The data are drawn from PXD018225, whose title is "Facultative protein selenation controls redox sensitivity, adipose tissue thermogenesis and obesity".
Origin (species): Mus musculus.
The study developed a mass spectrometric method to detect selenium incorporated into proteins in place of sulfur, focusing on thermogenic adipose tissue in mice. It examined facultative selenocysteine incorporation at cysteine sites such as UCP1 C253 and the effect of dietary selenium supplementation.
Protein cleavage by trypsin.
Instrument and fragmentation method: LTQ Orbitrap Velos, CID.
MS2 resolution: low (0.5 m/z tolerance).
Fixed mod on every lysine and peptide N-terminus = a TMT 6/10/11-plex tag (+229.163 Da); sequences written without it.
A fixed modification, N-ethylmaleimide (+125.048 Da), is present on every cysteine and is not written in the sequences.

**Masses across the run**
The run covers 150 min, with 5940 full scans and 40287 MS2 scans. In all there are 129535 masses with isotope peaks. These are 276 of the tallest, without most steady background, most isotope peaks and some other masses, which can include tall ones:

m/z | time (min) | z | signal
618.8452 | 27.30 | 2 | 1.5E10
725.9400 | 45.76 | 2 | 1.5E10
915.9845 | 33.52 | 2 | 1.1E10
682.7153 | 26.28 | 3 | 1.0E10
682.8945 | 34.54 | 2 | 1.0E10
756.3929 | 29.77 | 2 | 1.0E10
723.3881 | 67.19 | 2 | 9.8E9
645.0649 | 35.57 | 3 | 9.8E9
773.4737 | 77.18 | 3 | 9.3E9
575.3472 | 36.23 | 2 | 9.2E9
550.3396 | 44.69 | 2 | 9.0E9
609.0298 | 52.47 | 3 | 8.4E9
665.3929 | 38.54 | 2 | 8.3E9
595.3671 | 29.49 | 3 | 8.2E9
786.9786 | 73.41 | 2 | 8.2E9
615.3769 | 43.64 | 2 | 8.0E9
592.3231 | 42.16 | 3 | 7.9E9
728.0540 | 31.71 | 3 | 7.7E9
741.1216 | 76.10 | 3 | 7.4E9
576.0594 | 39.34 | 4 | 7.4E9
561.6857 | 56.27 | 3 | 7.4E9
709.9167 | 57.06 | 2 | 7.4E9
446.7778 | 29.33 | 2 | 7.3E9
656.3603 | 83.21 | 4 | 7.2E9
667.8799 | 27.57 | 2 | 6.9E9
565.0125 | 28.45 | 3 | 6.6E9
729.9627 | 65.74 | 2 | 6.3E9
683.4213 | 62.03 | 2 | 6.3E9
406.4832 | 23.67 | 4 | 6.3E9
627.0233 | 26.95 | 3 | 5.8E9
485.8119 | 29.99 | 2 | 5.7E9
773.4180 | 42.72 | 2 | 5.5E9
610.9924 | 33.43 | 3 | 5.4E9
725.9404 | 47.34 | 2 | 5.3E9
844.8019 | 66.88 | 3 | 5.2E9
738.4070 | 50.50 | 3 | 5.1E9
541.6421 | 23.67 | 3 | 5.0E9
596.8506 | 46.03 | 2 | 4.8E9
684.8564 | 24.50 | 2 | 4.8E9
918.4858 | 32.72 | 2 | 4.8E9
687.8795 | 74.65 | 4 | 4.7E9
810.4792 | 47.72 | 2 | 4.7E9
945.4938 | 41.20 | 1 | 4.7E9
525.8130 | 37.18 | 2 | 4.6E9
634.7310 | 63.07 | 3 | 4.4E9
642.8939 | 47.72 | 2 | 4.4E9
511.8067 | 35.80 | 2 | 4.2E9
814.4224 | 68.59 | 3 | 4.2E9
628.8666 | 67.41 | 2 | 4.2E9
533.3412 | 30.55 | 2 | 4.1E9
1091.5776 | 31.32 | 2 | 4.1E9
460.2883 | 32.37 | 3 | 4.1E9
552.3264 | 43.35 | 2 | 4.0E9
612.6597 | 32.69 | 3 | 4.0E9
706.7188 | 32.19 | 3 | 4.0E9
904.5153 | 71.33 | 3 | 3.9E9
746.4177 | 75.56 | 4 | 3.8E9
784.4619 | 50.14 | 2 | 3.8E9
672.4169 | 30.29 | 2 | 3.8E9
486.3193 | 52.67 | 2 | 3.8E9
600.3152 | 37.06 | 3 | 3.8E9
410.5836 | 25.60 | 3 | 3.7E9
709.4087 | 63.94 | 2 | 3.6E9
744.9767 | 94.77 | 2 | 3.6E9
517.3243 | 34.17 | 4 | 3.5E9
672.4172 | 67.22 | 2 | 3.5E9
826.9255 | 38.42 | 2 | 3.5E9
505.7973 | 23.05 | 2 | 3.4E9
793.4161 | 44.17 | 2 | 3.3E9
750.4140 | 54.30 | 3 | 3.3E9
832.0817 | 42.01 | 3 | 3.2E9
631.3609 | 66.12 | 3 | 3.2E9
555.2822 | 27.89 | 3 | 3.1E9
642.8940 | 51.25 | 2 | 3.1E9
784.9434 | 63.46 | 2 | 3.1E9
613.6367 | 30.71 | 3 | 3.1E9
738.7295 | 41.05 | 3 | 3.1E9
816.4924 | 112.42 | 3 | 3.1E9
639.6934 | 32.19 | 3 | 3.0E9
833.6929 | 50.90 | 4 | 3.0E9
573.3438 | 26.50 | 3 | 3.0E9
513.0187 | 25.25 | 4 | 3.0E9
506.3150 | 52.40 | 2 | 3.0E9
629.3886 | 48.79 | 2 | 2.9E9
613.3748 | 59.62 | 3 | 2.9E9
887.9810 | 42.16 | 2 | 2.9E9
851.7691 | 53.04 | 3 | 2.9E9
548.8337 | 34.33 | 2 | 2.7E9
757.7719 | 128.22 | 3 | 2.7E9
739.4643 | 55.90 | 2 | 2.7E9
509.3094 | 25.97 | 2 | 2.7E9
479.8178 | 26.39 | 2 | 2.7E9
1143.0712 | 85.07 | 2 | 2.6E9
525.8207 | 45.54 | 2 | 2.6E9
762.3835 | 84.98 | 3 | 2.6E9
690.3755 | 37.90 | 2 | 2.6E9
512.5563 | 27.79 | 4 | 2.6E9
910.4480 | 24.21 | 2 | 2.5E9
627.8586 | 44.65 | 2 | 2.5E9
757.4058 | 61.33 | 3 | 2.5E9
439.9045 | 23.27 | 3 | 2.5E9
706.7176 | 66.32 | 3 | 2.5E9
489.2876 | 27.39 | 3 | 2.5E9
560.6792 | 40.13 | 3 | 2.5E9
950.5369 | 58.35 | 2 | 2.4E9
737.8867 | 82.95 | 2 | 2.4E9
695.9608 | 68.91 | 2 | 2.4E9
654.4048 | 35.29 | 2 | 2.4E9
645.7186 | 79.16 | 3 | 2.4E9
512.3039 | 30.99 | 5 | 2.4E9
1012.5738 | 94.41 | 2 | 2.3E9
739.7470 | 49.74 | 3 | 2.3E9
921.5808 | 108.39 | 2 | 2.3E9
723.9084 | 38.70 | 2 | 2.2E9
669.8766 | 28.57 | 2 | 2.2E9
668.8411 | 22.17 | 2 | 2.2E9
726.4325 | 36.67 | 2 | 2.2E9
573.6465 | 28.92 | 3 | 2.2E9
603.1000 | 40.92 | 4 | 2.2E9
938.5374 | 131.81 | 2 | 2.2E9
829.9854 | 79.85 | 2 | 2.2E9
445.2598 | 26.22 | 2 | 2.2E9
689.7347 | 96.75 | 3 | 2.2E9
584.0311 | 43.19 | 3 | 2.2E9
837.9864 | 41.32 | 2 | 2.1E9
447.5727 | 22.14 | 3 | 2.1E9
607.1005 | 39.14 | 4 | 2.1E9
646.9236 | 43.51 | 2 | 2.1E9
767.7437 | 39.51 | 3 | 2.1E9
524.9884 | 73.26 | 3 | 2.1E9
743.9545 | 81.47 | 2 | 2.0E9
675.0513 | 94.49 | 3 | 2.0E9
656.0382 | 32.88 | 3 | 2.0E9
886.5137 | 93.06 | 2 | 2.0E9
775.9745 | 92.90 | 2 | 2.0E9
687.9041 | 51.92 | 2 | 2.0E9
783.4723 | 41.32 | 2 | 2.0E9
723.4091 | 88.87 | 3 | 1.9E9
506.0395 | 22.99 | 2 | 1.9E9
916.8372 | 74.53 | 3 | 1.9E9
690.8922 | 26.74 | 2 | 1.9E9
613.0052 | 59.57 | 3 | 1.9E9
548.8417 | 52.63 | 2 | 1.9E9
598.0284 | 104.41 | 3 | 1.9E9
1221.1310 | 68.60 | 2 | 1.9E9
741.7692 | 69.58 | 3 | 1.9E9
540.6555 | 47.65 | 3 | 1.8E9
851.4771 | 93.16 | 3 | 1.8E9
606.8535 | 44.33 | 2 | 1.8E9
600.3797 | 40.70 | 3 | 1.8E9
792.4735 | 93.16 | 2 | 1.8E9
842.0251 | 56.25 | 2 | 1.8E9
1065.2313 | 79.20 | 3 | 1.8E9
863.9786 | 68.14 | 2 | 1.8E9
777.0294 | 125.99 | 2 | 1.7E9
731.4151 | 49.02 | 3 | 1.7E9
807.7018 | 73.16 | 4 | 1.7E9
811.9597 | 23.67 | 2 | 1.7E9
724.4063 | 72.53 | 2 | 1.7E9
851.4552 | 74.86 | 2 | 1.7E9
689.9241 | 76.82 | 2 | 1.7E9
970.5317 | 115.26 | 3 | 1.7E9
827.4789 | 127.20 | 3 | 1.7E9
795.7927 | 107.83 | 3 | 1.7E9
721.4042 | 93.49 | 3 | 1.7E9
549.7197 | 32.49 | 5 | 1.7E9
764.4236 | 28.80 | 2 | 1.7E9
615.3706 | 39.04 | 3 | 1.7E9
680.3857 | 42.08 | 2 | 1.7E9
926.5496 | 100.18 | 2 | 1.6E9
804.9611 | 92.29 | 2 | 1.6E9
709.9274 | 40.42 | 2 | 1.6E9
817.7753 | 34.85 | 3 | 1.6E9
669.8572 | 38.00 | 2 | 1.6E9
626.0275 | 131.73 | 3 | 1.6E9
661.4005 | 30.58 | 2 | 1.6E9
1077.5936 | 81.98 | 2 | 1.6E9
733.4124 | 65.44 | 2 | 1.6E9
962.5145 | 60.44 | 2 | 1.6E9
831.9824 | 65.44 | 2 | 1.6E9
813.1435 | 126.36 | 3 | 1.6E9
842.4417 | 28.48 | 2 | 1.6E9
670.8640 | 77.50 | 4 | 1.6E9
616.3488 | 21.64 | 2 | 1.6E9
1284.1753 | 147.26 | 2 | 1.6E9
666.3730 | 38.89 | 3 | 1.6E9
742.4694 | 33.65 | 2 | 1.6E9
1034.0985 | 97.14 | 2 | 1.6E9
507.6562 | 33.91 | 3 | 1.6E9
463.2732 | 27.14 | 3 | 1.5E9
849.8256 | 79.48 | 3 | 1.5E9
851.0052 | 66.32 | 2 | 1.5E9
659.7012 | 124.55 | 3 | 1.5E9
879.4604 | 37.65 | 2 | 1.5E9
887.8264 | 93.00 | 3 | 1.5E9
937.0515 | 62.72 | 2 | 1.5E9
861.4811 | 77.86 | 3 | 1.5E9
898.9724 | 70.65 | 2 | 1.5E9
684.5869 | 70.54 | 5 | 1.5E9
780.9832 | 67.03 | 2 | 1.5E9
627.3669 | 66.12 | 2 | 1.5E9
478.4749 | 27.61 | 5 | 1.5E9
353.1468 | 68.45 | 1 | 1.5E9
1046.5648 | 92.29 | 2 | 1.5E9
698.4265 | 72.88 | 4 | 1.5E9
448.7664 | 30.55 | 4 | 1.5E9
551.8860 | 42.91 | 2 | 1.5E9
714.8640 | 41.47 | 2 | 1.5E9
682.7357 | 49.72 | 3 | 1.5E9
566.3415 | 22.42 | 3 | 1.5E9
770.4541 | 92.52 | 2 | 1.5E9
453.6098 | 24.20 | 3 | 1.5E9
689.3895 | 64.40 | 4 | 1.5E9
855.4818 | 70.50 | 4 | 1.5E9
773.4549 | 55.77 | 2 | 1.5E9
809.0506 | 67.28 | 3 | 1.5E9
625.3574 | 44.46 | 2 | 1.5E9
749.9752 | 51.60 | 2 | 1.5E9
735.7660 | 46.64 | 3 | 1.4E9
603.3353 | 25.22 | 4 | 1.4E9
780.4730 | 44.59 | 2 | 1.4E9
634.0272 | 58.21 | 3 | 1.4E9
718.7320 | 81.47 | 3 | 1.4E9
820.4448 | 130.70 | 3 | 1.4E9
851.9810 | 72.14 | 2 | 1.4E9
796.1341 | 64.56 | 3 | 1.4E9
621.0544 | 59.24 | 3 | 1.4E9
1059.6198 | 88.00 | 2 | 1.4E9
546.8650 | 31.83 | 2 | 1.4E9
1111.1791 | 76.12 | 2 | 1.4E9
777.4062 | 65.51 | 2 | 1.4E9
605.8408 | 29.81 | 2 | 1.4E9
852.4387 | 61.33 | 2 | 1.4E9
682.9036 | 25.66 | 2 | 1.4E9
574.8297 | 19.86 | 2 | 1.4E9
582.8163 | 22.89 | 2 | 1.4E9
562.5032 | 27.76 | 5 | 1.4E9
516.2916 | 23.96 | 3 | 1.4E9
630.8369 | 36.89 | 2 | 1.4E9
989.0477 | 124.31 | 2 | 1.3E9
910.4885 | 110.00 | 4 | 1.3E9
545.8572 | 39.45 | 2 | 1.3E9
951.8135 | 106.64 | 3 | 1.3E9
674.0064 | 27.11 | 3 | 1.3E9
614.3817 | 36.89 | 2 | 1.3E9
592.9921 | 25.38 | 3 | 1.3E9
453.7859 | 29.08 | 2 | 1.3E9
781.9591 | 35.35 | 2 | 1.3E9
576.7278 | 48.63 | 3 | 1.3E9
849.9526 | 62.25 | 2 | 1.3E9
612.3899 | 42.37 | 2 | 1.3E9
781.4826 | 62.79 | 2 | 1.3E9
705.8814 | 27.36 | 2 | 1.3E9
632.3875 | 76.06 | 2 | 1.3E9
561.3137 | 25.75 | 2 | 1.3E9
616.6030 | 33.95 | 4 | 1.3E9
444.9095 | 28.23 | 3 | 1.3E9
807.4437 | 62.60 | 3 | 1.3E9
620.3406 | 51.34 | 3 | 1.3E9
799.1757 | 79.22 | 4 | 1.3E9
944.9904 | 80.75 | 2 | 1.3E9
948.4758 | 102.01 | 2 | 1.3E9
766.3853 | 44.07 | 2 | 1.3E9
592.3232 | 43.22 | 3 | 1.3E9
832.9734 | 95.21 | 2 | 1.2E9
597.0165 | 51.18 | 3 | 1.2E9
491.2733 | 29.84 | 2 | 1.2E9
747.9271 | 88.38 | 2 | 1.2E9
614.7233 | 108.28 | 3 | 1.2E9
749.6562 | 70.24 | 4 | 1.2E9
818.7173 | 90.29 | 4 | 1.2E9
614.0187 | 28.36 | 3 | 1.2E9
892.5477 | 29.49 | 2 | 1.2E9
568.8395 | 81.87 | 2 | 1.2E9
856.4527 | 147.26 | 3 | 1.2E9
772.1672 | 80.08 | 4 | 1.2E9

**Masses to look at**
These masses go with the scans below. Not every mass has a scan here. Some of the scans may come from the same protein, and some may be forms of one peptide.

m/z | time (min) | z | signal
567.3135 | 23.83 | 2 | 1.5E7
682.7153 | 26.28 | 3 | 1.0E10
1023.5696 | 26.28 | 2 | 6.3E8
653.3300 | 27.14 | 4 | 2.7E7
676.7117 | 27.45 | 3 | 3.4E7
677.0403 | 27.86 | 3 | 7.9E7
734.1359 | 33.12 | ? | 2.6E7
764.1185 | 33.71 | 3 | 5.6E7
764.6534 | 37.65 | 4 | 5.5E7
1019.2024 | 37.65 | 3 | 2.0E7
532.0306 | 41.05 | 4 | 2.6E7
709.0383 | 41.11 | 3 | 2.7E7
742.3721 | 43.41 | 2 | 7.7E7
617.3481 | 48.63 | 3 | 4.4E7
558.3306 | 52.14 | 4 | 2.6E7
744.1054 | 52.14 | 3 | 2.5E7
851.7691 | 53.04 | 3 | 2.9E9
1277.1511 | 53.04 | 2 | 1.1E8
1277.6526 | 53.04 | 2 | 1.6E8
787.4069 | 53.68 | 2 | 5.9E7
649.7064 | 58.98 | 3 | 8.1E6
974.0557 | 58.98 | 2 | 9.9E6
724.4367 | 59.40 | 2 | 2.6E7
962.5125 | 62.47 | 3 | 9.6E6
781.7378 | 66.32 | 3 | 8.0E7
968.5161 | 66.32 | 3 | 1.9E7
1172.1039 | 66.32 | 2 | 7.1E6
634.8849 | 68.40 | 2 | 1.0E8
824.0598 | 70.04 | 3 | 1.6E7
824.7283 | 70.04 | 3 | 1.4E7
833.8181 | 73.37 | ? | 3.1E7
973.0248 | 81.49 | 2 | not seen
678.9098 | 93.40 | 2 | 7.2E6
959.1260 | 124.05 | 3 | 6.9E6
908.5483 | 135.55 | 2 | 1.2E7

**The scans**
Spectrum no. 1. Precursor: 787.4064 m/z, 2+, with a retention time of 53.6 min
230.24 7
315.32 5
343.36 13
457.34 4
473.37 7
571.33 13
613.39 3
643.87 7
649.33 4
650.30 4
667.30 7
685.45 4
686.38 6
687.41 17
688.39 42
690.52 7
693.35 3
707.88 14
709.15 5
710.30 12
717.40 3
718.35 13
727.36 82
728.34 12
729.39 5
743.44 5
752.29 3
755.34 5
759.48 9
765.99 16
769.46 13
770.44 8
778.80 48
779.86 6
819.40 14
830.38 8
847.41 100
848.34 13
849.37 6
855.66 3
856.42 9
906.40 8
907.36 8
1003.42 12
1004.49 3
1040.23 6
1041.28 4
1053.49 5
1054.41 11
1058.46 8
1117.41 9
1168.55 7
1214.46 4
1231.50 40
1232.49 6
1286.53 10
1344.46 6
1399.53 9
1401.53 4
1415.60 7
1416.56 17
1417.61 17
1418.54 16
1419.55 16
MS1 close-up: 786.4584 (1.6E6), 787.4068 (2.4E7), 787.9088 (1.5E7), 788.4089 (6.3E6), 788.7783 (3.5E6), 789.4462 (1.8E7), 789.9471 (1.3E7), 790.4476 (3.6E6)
Interpretation: INNFEPNCLR
Confidence: 99%
Alternative assignments: none in contention
Assignments:
  847.41 b5
  727.36 y5
  1231.50 y9
  819.40 a5
  718.35 b4
  848.34 b5 isotope
  343.36 b1
  571.33 b3
  728.34 y5 isotope
  710.30 y5-NH3
  1003.42 y7
  1286.53 b8
  1399.53 b9
  856.42 y6
  1117.41 y8
  1058.46 b7
  830.38 b5-NH3
  690.52 a4
  1232.49 y9 isotope
  315.32 a1
  1214.46 y9-NH3
  457.34 b2
  1004.49 y7 isotope

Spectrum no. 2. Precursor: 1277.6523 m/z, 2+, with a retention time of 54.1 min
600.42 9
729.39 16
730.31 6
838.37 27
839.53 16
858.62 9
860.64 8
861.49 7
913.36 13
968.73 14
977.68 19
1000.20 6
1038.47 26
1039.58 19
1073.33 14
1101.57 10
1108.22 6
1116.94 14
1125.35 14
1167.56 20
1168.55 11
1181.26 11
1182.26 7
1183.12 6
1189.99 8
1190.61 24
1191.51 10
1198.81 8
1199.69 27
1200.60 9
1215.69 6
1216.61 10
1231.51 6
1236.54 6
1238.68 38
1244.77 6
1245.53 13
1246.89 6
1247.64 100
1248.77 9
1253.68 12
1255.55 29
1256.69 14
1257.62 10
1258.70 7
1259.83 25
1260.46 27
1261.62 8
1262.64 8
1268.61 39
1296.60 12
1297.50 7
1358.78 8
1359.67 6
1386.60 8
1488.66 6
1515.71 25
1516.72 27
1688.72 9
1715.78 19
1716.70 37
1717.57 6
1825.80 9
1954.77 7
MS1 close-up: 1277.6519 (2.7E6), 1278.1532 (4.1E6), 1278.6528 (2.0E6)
Interpretation: LQEEMLQREEAESTLQSFR picked at isotope +1
Confidence: 95%
Alternative assignments: none in contention
Assignments:
  838.37 y7
  1516.72 b10 isotope
  1038.47 y9
  1515.71 b10
  1167.56 y10
  1039.58 y9 isotope
  977.68 y16^2
  1715.78 b12
  729.39 b4
  839.53 y7 isotope
  913.36 y15^2
  1296.60 y11
  1168.55 y10 isotope
  1257.62 b8
  1101.57 b7
  858.62 b12^2
  600.42 b3
  1386.60 b9
  1358.78 a9
  1189.99 b18^2
  1258.70 b8 isotope
  1297.50 y11 isotope
  730.31 b4 isotope

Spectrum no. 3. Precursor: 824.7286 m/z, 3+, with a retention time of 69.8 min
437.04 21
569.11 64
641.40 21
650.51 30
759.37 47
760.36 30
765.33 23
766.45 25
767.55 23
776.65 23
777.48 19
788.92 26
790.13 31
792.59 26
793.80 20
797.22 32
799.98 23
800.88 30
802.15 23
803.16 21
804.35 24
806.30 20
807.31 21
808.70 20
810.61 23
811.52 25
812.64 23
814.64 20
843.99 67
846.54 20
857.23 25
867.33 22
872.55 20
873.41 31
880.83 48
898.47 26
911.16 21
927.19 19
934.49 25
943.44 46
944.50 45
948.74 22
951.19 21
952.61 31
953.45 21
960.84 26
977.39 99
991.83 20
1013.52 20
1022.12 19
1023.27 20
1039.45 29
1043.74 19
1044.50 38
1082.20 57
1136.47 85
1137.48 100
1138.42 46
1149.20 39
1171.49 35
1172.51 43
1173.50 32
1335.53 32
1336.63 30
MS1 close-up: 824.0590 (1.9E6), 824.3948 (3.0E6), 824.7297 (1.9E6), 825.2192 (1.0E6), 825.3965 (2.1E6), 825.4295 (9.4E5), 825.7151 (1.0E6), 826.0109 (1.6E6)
Interpretation: DVAEDLACYPSWEDHPLR picked at isotope +2
Confidence: 99%
Alternative assignments: none in contention
Assignments:
  1136.47 y9
  843.99 b12-H2O^2
  569.11 y9^2
  759.37 b5
  943.44 b7
  1171.49 b8
  952.61 y7
  760.36 b5 isotope
  650.51 y10^2
  1039.45 y8
  766.45 y6
  799.98 y12^2
  641.40 y10-H2O^2
  953.45 y7 isotope
  872.55 b6
  1043.74 b15^2

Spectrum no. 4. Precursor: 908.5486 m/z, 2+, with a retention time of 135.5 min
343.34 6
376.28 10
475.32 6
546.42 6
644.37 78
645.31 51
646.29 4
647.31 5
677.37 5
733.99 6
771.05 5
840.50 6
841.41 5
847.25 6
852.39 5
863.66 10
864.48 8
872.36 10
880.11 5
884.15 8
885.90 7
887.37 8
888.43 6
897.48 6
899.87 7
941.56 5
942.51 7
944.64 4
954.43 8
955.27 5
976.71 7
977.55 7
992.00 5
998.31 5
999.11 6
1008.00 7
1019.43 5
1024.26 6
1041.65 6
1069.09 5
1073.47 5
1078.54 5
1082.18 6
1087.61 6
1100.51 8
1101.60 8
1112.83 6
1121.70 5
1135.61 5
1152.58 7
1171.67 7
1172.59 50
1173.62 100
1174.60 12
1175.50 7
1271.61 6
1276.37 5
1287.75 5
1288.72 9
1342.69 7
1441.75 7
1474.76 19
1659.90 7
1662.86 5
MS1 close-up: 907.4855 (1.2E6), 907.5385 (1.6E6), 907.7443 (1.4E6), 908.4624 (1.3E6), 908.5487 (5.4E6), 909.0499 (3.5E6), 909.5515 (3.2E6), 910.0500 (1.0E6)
Interpretation: IWDPVLSVMAVK
Confidence: 99%
Alternative assignments: none in contention
Assignments:
  644.37 b3
  1172.59 y9
  376.28 y1
  863.66 y6
  976.71 y7
  475.32 y2
  343.34 b1
  840.50 b5
  546.42 y3
  677.37 y4
  1121.70 b8-H2O
  1287.75 y10

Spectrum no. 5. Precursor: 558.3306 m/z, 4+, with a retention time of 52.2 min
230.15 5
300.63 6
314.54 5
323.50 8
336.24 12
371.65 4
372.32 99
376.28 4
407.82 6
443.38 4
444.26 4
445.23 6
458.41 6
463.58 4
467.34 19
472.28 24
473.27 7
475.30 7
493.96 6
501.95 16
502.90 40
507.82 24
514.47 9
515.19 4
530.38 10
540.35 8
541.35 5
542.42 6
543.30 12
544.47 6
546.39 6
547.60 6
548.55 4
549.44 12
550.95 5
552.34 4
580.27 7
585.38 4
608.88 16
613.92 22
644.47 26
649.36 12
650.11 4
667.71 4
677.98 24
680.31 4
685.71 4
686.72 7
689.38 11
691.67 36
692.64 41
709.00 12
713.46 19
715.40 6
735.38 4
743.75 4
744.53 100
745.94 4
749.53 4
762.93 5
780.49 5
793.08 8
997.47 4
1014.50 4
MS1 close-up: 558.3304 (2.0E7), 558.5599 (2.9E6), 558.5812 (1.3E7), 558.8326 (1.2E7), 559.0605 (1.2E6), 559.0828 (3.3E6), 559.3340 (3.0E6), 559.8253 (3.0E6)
Interpretation: LREDAEAVLAGAVSSKR
Confidence: 99%
Alternative assignments: none in contention
Assignments:
  744.53 y13^2
  372.32 b4^2
  502.90 y8^2
  644.47 y11^2
  507.82 b7^2
  472.28 b6^2
  677.98 b11^2
  613.92 b9^2
  467.34 y7^2 or y12-H2O^3
  713.46 b12^2
  608.88 y10^2
  649.36 b10^2
  709.00 y12^2
  689.38 y4-NH3
  514.47 y2-H2O
  793.08 y14-H2O^2
  762.93 b13^2
  1014.50 b7
  997.47 b7-NH3

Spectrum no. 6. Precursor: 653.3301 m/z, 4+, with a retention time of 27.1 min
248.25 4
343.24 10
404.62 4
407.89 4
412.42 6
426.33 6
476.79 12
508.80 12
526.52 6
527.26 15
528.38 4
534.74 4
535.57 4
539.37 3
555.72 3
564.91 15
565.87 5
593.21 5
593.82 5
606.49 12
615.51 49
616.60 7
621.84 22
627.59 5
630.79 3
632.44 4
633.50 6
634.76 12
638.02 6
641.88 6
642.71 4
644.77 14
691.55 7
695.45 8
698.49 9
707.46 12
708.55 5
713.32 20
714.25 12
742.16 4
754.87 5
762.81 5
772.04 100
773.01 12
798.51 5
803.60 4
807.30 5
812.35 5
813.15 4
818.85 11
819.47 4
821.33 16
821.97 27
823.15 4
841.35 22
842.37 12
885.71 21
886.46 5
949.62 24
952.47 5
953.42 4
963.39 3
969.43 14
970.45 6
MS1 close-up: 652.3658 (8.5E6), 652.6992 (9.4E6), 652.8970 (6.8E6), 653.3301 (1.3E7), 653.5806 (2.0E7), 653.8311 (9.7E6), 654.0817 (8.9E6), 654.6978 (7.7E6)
Interpretation: RPSDENSITPSEVQQWTNHR
Confidence: 99%
Alternative assignments: none in contention
Assignments:
  772.04 b12^2
  615.51 b9^2
  949.62 b15^2
  841.35 y6
  885.71 b14^2
  713.32 y5
  821.33 b13^2
  527.26 y4
  564.91 b8^2
  969.43 y7
  707.46 b11^2
  842.37 y6 isotope
  714.25 y5 isotope
  343.24 b4^2
  698.49 b11-H2O^2
  691.55 y11^2
  970.45 y7 isotope
  426.33 y3
  798.51 y13^2
  528.38 y4 isotope
  963.39 y16^2

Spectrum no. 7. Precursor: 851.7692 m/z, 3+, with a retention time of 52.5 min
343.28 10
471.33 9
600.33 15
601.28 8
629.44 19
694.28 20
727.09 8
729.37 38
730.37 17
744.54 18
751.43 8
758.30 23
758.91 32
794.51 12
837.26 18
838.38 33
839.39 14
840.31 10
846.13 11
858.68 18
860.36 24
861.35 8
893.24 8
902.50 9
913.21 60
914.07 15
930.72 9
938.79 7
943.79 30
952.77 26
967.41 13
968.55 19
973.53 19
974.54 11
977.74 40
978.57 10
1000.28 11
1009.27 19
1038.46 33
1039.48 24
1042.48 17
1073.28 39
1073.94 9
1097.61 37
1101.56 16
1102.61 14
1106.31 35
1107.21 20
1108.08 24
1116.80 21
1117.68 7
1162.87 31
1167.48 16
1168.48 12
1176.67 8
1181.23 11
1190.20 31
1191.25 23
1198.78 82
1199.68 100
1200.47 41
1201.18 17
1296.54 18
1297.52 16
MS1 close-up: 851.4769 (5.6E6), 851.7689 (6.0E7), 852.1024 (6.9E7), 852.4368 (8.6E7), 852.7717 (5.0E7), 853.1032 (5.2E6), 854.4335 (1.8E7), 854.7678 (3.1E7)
Interpretation: LQEEMLQREEAESTLQSFR
Confidence: 99%
Alternative assignments: none in contention
Assignments:
  913.21 y15^2
  977.74 y16^2
  1073.28 b16^2
  729.37 b4
  1106.31 y18^2
  838.38 y7
  1038.46 y9
  1190.20 b18^2
  952.77 b14^2
  860.36 b5
  1039.48 y9 isotope
  758.30 b10^2
  1116.80 b17^2
  694.28 b9^2
  1009.27 b15^2
  629.44 b8^2
  973.53 b6
  858.68 b12^2
  1296.54 y11
  730.37 b4 isotope
  1042.48 y17^2
  1167.48 y10
  1101.56 b7
  1297.52 y11 isotope
  600.33 b3
  839.39 y7 isotope
  1102.61 b7 isotope
  967.41 y8
  1168.48 y10 isotope
  1181.23 b18-H2O^2
  974.54 b6 isotope
  343.28 b1
  471.33 b2
  861.35 b5 isotope
  727.09 y12^2
  601.28 b3 isotope
  751.43 y6

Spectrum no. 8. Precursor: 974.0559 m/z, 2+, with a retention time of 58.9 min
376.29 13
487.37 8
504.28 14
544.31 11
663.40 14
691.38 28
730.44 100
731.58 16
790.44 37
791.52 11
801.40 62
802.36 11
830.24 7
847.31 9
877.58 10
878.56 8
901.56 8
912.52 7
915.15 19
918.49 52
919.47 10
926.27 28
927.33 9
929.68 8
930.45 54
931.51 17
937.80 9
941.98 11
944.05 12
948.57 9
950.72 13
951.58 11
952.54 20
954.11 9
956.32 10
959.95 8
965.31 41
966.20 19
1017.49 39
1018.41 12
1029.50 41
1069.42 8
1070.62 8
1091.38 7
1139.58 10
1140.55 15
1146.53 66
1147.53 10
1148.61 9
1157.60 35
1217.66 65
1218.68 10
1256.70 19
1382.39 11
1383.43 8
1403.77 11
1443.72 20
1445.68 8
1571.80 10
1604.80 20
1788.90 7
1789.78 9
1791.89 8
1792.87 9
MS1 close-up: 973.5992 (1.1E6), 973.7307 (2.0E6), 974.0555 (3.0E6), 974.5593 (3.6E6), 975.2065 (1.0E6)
Interpretation: LNSFVQVEAPEQK
Confidence: 99%
Alternative assignments: none in contention
Assignments:
  730.44 y4
  1146.53 b8
  1217.66 b9
  801.40 y5
  930.45 y6
  918.49 b6
  965.31 precursor-H2O^2
  1029.50 y7
  1017.49 b7
  790.44 b5
  1157.60 y8
  691.38 b4
  1443.72 b11
  1604.80 y12
  1256.70 y9
  931.51 y6 isotope
  731.58 y4 isotope
  1140.55 y8-NH3
  504.28 y2
  663.40 a4
  376.29 y1
  1018.41 b7 isotope
  544.31 b3
  802.36 y5 isotope
  791.52 b5 isotope
  1403.77 y10
  1139.58 y8-H2O
  1218.68 b9 isotope
  1147.53 b8 isotope
  1571.80 b12
  919.47 b6 isotope
  487.37 y2-NH3
  901.56 b6-NH3
  912.52 y6-H2O

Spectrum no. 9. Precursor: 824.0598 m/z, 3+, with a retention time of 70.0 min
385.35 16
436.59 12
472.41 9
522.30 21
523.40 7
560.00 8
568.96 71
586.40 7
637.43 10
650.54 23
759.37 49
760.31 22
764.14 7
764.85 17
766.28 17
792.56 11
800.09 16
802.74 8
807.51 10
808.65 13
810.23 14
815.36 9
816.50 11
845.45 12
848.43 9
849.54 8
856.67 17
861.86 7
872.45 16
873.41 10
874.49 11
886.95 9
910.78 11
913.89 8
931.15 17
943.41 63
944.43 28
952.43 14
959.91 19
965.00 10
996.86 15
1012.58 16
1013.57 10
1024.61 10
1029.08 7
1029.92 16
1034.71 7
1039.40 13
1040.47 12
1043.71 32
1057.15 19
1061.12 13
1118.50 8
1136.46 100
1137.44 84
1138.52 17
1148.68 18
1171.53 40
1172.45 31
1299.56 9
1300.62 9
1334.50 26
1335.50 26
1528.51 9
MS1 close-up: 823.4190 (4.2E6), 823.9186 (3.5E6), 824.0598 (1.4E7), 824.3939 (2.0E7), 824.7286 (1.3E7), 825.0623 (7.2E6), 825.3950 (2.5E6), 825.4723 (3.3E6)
Interpretation: DVAEDLACYPSWEDHPLR
Confidence: 99%
Alternative assignments: none in contention
Assignments:
  1136.46 y9
  1137.44 y9 isotope
  568.96 y9^2
  943.41 b7
  759.37 b5
  1171.53 b8
  1043.71 b15^2
  1172.45 b8 isotope
  944.43 b7 isotope
  1335.50 b9 isotope
  1334.50 b9
  650.54 y10^2
  760.31 b5 isotope
  522.30 y4
  1148.68 b17^2
  856.67 y13^2
  766.28 y6
  385.35 y3
  800.09 y12^2
  872.45 b6
  952.43 y7
  1039.40 y8
  873.41 b6 isotope
  637.43 y5
  1299.56 y10
  1300.62 y10 isotope
  1118.50 y9-H2O
  913.89 y14^2
  764.14 y11^2
  523.40 y4 isotope
  586.40 b8^2

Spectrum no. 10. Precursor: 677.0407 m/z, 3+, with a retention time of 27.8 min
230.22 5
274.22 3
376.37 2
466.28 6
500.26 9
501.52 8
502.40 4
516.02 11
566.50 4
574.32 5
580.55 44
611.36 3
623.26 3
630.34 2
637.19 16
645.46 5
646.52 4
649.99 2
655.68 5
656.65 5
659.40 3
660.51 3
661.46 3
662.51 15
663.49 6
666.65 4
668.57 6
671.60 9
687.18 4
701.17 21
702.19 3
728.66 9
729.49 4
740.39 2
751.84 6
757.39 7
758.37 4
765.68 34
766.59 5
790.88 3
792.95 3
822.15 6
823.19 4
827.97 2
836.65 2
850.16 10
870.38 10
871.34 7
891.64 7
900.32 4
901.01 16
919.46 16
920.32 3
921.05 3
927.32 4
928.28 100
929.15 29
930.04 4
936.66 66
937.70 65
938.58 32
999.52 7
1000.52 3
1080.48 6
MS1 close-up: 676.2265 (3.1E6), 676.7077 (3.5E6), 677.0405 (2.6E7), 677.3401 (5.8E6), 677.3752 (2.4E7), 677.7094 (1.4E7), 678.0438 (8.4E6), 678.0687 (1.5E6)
Interpretation: TNEKVELQELN[Ammonia-loss]DR
Confidence: 70%
Alternative assignments: something else - 30%
Assignments:
  928.28 b12^2
  580.55 b6^2
  765.68 b9^2
  701.17 b8^2
  919.46 b12-NH3^2 or b12-H2O^2
  637.19 b7^2
  516.02 b5^2
  870.38 y7
  850.16 y12^2
  728.66 y10^2
  500.26 y4
  871.34 y7 isotope
  999.52 y8
  757.39 y6
  822.15 b10^2
  574.32 b3
  1000.52 y8 isotope
  611.36 y5-H2O
  792.95 y11^2

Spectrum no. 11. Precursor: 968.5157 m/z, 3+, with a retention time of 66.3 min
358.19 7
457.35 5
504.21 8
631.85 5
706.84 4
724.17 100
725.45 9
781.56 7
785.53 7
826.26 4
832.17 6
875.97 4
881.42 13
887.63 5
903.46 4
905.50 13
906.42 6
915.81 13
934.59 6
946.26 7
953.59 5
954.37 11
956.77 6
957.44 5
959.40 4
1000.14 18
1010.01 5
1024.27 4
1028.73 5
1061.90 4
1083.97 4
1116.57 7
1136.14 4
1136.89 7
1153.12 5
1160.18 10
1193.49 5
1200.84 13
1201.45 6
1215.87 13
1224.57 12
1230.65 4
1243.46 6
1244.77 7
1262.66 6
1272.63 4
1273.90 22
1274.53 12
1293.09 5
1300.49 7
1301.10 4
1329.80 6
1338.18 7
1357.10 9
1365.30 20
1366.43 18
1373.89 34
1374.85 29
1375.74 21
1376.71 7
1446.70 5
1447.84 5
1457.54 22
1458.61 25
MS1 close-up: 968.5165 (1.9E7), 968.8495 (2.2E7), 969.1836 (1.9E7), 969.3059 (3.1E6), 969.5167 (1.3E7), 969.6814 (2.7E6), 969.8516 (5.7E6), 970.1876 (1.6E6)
Interpretation: QVQSLTCEVDALKGTNESLER
Confidence: 99%
Alternative assignments: none in contention
Assignments:
  724.17 y11^2
  1458.61 b10 isotope
  1457.54 b10
  1273.90 y20^2
  1365.30 b20^2
  1000.14 b13^2
  905.50 y8
  1200.84 b17^2
  1224.57 y19^2
  1160.18 y18^2
  504.21 y4
  785.53 b5
  781.56 y12^2
  358.19 b1
  1116.57 y17^2
  906.42 y8 isotope
  1243.46 b8
  1262.66 y9
  631.85 y9^2
  1446.70 y11
  1028.73 b14^2
  1447.84 y11 isotope
  457.35 b2
  1136.14 b16^2

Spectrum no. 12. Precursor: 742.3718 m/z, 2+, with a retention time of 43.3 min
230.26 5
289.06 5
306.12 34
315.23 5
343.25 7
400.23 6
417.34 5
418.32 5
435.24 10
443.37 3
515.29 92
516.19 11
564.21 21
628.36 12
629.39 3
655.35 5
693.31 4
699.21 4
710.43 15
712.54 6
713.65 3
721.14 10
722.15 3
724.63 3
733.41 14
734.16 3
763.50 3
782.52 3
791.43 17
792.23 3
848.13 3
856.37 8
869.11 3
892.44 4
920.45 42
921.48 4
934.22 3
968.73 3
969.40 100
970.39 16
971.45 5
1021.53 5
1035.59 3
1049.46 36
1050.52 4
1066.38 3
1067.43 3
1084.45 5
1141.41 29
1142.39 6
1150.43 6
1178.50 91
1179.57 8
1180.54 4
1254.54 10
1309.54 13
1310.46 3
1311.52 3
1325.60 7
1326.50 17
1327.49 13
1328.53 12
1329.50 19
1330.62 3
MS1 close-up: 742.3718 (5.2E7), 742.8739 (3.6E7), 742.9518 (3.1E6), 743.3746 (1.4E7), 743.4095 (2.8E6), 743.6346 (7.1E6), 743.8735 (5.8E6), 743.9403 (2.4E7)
Interpretation: LGDLYEEEMR
Confidence: 99%
Alternative assignments: none in contention
Assignments:
  969.40 y7
  515.29 b3
  1178.50 b8
  920.45 b6
  1049.46 b7
  306.12 y2
  1141.41 y9
  564.21 y4
  791.43 b5
  970.39 y7 isotope
  733.41 precursor-H2O^2
  1309.54 b9
  628.36 b4
  516.19 b3 isotope
  435.24 y3
  856.37 y6
  1179.57 b8 isotope
  343.25 b1
  1142.39 y9 isotope
  400.23 b2
  1084.45 y8
  315.23 a1
  289.06 y2-NH3
  1021.53 a7
  921.48 b6 isotope
  892.44 a6
  1050.52 b7 isotope
  693.31 y5
  792.23 b5 isotope
  629.39 b4 isotope
  1066.38 y8-H2O
  1310.46 b9 isotope
  763.50 a5

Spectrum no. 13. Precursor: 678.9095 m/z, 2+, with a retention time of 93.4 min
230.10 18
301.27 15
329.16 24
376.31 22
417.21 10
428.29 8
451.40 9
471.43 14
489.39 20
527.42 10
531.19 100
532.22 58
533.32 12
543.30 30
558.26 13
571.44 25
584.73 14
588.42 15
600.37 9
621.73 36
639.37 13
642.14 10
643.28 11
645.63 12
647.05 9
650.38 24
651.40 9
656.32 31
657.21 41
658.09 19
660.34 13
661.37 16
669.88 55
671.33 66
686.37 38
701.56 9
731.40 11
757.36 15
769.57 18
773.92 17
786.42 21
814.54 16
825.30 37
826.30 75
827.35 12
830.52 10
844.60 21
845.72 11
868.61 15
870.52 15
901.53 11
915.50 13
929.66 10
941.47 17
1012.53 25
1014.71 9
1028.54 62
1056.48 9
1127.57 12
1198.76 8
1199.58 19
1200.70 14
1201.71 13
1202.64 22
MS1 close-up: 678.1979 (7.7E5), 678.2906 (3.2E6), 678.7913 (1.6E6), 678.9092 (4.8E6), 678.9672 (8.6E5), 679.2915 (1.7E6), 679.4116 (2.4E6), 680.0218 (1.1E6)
Interpretation: VLEDALAAIGR
Confidence: 99%
Alternative assignments: none in contention
Assignments:
  671.33 y7
  1028.54 y10
  669.88 precursor-H2O^2
  686.37 b4
  543.30 a3
  571.44 b3
  1012.53 b8
  329.16 b1
  786.42 y8
  941.47 b7
  757.36 b5
  870.52 b6
  301.27 a1
  915.50 y9
  600.37 y6

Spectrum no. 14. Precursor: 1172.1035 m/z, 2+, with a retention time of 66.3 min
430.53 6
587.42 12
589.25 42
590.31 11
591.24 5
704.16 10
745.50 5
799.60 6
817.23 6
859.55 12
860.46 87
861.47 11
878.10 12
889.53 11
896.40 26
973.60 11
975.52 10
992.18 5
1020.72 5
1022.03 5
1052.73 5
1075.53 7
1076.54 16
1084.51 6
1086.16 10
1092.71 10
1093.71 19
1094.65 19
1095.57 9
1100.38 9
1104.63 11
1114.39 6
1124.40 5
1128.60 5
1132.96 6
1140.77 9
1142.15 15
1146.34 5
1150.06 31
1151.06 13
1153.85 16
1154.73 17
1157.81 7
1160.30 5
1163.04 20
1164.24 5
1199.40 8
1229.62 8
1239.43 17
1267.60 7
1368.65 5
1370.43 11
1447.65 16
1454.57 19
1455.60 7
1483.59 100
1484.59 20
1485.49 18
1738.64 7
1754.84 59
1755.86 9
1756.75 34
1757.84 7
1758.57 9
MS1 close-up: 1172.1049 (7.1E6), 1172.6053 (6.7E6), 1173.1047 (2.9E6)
Interpretation: KGTDIMYTGTLDCWR
Confidence: 99%
Alternative assignments: none in contention
Assignments:
  1483.59 y11
  860.46 b4
  1754.84 b12
  589.25 y3
  1756.75 y14
  1163.04 precursor-H2O^2
  1484.59 y11 isotope
  1239.43 y9
  1076.54 y8 or a6
  587.42 b1
  878.10 b12^2
  1104.63 b6
  861.47 b4 isotope
  1370.43 y10
  973.60 b5
  590.31 y3 isotope
  975.52 y7
  704.16 y4
  1755.86 b12 isotope
  1267.60 b7
  1738.64 y14-H2O
  1757.84 y14 isotope
  817.23 y5
  745.50 b3
  1368.65 b8
  992.18 b13^2

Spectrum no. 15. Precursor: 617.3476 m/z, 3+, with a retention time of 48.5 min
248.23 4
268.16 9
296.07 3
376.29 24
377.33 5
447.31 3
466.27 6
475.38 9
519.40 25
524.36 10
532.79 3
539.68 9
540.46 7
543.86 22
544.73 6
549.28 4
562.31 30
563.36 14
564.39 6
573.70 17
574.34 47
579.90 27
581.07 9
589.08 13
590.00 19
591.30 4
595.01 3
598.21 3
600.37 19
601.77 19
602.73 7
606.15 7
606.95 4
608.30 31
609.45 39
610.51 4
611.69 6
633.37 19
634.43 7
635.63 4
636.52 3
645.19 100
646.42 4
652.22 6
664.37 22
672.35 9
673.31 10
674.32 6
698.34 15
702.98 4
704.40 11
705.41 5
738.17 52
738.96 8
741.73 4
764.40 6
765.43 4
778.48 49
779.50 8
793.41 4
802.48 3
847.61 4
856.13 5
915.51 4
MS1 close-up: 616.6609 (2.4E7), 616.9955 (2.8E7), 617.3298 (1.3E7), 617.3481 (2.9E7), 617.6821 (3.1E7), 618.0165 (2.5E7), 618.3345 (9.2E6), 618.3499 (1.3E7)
Interpretation: YGVSQPDAVAAWK
Confidence: 90%
Alternative assignments: none in contention
Assignments:
  645.19 b11^2
  738.17 b12^2
  609.45 b10^2
  608.30 y9^2
  562.31 y2
  376.29 y1
  543.86 y8^2
  633.37 y3
  600.37 b10-H2O^2
  573.70 b9^2
  563.36 y2 isotope
  704.40 y4
  524.36 b8^2
  634.43 y3 isotope
  764.40 b5
  705.41 y4 isotope
  377.33 y1 isotope
  549.28 b3

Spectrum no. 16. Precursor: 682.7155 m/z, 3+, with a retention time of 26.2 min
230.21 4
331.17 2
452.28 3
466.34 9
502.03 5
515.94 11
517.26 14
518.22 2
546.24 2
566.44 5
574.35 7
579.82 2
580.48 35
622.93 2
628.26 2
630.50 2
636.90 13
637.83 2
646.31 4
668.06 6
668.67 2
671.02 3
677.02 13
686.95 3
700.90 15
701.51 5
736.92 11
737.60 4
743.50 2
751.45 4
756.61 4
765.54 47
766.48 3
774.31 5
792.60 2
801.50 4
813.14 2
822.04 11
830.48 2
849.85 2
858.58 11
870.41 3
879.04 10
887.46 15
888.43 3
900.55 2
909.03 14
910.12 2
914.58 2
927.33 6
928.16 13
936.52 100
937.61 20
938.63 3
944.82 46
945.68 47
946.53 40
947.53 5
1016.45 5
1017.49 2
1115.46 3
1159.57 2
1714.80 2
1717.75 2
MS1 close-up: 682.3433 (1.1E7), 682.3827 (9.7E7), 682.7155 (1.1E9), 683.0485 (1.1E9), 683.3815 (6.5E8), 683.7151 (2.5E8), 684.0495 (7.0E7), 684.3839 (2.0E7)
Interpretation: TNEKVELQELNDR
Confidence: 99%
Alternative assignments: none in contention
Assignments:
  936.52 b12^2
  765.54 b9^2
  580.48 b6^2
  700.90 b8^2
  887.46 y7
  517.26 y4
  636.90 b7^2
  677.02 precursor-H2O^3
  736.92 y10^2
  515.94 b5^2
  858.58 y12^2
  822.04 b10^2
  879.04 b11^2
  466.34 b4^2
  574.35 b3
  1016.45 y8
  774.31 y6
  646.31 y5
  801.50 y11^2
  888.43 y7 isotope
  1115.46 y9
  813.14 b10-H2O^2
  518.22 y4 isotope
  1017.49 y8 isotope
  1159.57 b6
  331.17 b1

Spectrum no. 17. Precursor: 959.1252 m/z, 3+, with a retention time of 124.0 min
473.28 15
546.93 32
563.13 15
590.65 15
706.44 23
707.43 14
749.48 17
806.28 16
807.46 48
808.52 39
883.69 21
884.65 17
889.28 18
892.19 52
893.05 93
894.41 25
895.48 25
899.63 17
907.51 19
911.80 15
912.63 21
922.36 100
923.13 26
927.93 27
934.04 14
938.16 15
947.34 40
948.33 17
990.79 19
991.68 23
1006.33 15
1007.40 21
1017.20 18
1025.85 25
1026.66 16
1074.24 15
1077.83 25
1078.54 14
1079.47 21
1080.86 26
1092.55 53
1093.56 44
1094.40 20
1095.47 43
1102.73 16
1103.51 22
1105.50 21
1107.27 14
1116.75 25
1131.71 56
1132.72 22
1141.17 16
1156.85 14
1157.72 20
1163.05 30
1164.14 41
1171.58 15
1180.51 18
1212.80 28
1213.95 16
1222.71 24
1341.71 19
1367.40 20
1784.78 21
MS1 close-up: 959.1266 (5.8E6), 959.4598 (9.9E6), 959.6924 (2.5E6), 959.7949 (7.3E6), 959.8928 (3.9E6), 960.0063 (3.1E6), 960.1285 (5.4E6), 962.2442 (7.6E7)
Interpretation: ALEYSN[Deamidated]GIFDCQSPTSPFMGSLR
Confidence: 65%
Alternative assignments: ALEYSNGIFDCQ[Deamidated]SPTSPFMGSLR - 5%; something else - 30%
Assignments for the leading candidate:
  1092.55 y10
  892.19 b13^2
  807.46 y7
  1093.56 y10 isotope
  546.93 y10^2
  894.41 y8
  1222.71 b19^2 or y21-H2O^2
  706.44 b4
  991.68 b15^2
  883.69 b13-H2O^2
  899.63 y15^2
  590.65 y11^2
  563.13 y5
  1078.54 b8

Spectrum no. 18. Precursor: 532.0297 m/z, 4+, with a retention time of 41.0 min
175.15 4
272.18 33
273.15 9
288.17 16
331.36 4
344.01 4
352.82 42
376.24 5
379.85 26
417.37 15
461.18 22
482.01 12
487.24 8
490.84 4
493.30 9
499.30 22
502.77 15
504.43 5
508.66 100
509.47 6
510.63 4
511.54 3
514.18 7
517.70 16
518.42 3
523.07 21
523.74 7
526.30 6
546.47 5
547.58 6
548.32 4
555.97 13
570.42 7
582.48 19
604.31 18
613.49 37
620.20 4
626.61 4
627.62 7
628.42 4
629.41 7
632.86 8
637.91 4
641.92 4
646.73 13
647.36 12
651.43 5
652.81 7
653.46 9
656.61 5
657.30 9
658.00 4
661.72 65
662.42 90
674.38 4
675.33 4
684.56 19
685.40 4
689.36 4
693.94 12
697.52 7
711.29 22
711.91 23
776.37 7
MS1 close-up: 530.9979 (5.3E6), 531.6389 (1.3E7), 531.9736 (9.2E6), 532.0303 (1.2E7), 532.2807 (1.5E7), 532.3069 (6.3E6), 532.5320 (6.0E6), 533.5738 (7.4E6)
Interpretation: SRLGDLYEEEMRELR
Confidence: 99%
Alternative assignments: none in contention
Assignments:
  352.82 y5^2
  613.49 b13^3
  379.85 b5^2
  711.29 b10^2
  684.56 y10^2
  582.48 b8^2
  288.17 y2
  517.70 b7^2
  417.37 y3 or y6^2
  646.73 b9^2
  482.01 y7^2
  546.47 y8^2
  175.15 y1

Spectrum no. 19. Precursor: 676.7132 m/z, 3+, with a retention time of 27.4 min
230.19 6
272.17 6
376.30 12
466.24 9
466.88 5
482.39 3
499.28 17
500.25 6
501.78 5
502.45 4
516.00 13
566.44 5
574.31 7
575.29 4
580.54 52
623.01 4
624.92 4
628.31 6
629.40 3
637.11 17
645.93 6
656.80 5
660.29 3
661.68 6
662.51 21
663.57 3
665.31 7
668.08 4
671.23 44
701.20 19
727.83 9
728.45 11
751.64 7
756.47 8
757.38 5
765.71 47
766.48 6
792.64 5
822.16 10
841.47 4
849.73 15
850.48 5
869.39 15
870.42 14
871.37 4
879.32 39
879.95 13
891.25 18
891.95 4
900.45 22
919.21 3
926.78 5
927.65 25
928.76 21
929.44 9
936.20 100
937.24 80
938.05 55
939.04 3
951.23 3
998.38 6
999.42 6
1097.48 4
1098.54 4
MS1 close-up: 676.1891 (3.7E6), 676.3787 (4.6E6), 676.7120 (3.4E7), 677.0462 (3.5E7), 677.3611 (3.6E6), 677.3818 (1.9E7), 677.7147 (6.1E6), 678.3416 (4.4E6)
Compared with scan 16, this peptide measures about 18.01 Da lighter. The peaks in common include scan 16's b4^2, b5^2, b6^2, b7^2, b8^2, b9^2, b10^2 and b11^2. Shifted by that mass, divided by the ion's charge: scan 16's b12^2 to 927.65, y4 to 499.28, y5 to 628.31, y7 to 869.39, y8 to 998.38.
Interpretation: TNEKVELQELND[Dehydrated]R
Confidence: 85%
Alternative assignments: something else - 15%
Assignments:
  580.54 b6^2
  765.71 b9^2
  879.32 b11^2
  927.65 b12^2
  701.20 b8^2
  637.11 b7^2
  499.28 y4
  849.73 y12^2
  869.39 y7
  516.00 b5^2
  822.16 b10^2
  466.24 b4^2
  727.83 y10^2
  756.47 y6 or b9-H2O^2
  574.31 b3
  628.31 y5
  272.17 y2
  998.38 y8
  500.25 y4 isotope
  792.64 y11^2
  1097.48 y9
  629.40 y5 isotope

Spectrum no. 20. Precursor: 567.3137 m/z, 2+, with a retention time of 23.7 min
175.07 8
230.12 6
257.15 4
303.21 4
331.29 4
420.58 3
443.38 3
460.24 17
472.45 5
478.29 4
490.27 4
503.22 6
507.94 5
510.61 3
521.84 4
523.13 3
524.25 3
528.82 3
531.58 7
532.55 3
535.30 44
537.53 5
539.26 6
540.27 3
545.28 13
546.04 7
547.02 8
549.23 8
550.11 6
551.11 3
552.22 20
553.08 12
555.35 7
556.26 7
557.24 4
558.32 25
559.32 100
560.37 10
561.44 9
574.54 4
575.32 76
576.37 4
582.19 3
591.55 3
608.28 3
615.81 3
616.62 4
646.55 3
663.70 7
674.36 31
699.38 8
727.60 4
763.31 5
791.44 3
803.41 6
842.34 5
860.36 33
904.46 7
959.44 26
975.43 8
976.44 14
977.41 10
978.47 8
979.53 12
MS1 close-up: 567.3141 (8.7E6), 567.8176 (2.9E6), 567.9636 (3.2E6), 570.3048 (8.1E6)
Interpretation: TEDVWVR
Confidence: 99%
Alternative assignments: none in contention
Assignments:
  559.32 y4
  575.32 b3
  860.36 b5
  674.36 y5
  959.44 b6
  558.32 precursor-H2O^2
  460.24 y3 or b2
  560.37 y4 isotope
  175.07 y1
  803.41 y6
  842.34 b5-H2O
  331.29 b1
  257.15 y2-NH3
  576.37 b3 isotope
  303.21 a1

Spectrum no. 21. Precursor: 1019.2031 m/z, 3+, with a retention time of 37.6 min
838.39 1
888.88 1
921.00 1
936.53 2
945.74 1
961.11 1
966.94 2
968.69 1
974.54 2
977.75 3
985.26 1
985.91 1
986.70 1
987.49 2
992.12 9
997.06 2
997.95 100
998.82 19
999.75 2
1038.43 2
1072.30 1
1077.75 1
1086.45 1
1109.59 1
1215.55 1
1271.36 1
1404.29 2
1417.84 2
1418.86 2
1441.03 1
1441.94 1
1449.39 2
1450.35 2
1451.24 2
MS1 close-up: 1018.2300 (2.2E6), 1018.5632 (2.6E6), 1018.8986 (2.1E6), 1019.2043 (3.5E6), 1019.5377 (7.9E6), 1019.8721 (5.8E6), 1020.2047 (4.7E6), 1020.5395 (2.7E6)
Interpretation: EKLQEEM[Oxidation]LQREEAESTLQSFR
Confidence: 90%
Alternative assignments: none in contention
Assignments: no assignments

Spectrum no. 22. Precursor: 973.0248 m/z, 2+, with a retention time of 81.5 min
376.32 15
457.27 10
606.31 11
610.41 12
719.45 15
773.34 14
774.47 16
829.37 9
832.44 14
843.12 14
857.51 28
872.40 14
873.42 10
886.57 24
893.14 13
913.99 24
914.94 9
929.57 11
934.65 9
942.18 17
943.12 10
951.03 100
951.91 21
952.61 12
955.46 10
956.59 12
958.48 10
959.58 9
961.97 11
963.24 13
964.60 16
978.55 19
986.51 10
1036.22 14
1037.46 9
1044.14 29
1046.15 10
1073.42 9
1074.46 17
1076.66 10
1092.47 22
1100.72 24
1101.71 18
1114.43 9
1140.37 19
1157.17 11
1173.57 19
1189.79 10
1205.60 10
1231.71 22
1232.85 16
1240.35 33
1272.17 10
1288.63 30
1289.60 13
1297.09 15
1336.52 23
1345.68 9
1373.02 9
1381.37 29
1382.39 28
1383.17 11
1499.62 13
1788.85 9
Interpretation: ATACQMLVYYAK
Confidence: 90%
Alternative assignments: none in contention
Assignments:
  376.32 y1
  773.34 y4
  872.40 y5
  610.41 y3
  873.42 y5 isotope
  1073.42 b7
  829.37 b5

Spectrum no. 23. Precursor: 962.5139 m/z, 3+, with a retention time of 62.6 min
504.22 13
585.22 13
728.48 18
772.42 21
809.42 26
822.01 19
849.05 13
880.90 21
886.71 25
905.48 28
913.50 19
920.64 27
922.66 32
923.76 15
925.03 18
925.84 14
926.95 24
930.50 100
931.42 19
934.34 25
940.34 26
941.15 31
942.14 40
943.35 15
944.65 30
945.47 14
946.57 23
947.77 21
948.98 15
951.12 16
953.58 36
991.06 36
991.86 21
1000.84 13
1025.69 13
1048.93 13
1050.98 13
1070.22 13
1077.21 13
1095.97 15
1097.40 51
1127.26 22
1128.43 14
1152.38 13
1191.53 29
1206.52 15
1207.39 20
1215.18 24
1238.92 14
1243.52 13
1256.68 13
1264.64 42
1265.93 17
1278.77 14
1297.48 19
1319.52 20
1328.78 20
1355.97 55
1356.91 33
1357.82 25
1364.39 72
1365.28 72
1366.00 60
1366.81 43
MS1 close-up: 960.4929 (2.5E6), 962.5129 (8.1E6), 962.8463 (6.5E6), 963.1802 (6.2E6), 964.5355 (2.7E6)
Against scan 11, this peptide measures about 18.01 Da lighter. The peaks in common include that scan's b8, y4 and y8. Shifted by that mass, divided by the ion's charge: scan 11's b13^2 to 991.06, b16^2 to 1127.26, b17^2 to 1191.53, b20^2 to 1355.97, y12^2 to 772.42.
Interpretation: QVQSLTCEVD[Dehydrated]ALKGTNESLER
Confidence: 80%
Alternative assignments: something else - 20%
Assignments:
  1355.97 b20^2
  1264.64 y20^2
  991.06 b13^2
  1191.53 b17^2
  905.48 y8
  886.71 y14^2 or b6
  1215.18 y19^2
  1127.26 b16^2
  772.42 y12^2
  822.01 y13^2
  585.22 b3
  504.22 y4
  1050.98 y16^2
  1070.22 b15^2
  1000.84 y15^2
  1243.52 b8

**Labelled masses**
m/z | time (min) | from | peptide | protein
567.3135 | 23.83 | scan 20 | TEDVWVR | Apc
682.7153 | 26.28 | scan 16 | TNEKVELQELNDR | Vim (or a close relative)
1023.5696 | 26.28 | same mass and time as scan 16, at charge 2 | TNEKVELQELNDR | Vim (or a close relative)
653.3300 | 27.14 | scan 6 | RPSDENSITPSEVQQWTNHR | Ppfibp1
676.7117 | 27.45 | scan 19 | TNEKVELQELND[Dehydrated]R | Vim (or a close relative)
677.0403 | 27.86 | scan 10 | TNEKVELQELN[Ammonia-loss]DR (uncertain) | Vim (or a close relative), if the peptide is right
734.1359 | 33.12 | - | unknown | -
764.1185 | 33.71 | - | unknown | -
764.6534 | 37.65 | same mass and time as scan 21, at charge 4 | EKLQEEM[Oxidation]LQREEAESTLQSFR | Vim
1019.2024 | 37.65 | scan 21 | EKLQEEM[Oxidation]LQREEAESTLQSFR | Vim
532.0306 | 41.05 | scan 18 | SRLGDLYEEEMRELR | Vim
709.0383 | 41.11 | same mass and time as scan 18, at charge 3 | SRLGDLYEEEMRELR | Vim
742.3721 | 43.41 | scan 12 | LGDLYEEEMR | Vim
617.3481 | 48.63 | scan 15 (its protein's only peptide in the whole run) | YGVSQPDAVAAWK | Naglu (rests on one peptide)
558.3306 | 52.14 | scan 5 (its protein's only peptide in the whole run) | LREDAEAVLAGAVSSKR | Slc25a42 (rests on one peptide)
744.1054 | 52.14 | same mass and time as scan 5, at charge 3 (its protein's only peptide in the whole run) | LREDAEAVLAGAVSSKR | Slc25a42 (rests on one peptide)
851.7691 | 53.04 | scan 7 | LQEEMLQREEAESTLQSFR | Vim
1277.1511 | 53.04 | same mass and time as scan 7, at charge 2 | LQEEMLQREEAESTLQSFR | Vim
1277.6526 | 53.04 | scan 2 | LQEEMLQREEAESTLQSFR picked at isotope +1 | Vim
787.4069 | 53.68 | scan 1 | INNFEPNCLR | Ppfibp1
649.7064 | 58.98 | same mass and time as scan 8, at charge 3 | LNSFVQVEAPEQK | Apc
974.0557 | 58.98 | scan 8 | LNSFVQVEAPEQK | Apc
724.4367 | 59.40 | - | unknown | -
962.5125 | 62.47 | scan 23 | QVQSLTCEVD[Dehydrated]ALKGTNESLER (uncertain) | Vim, if the peptide is right
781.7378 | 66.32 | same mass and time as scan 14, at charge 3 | KGTDIMYTGTLDCWR | Slc25a5
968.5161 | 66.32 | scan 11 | QVQSLTCEVDALKGTNESLER | Vim
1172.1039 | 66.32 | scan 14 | KGTDIMYTGTLDCWR | Slc25a5
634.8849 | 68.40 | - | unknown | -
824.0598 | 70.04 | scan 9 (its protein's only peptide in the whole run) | DVAEDLACYPSWEDHPLR | Tcaf2 (rests on one peptide)
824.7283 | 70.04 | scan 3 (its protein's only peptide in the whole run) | DVAEDLACYPSWEDHPLR picked at isotope +2 | Tcaf2 (rests on one peptide)
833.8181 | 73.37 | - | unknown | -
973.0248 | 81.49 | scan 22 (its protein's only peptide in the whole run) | ATACQMLVYYAK | Ranbp6 (rests on one peptide)
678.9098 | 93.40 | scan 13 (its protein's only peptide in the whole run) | VLEDALAAIGR | Nradd (rests on one peptide)
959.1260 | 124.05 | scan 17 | ALEYSN[Deamidated]GIFDCQSPTSPFMGSLR (uncertain) | Ppfibp1, if the peptide is right
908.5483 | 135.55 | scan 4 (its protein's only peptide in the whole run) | IWDPVLSVMAVK | Stoml1 (rests on one peptide)

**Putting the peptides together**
- Scans 1 and 6: 2 peptides of Liprin-beta-1 (Ppfibp1, Q8C8U0). These scans cover residues 740-749 and 751-770 of its 969 residues. Scan 17 may belong here too.
- Scans 2, 7, 11, 12, 16, 18, 19 and 21: 6 peptides of Vimentin (Vim, P20152). These scans cover residues 101-113, 144-158, 187-207 and 322-342 of its 466 residues. 1 of the peptides could also come from a close relative. Scans 10 and 23 may belong here too.
- Scans 8 and 20: 2 peptides of Adenomatous polyposis coli protein (Apc, Q61315). These scans cover residues 2654-2660 and 2724-2736 of its 2845 residues.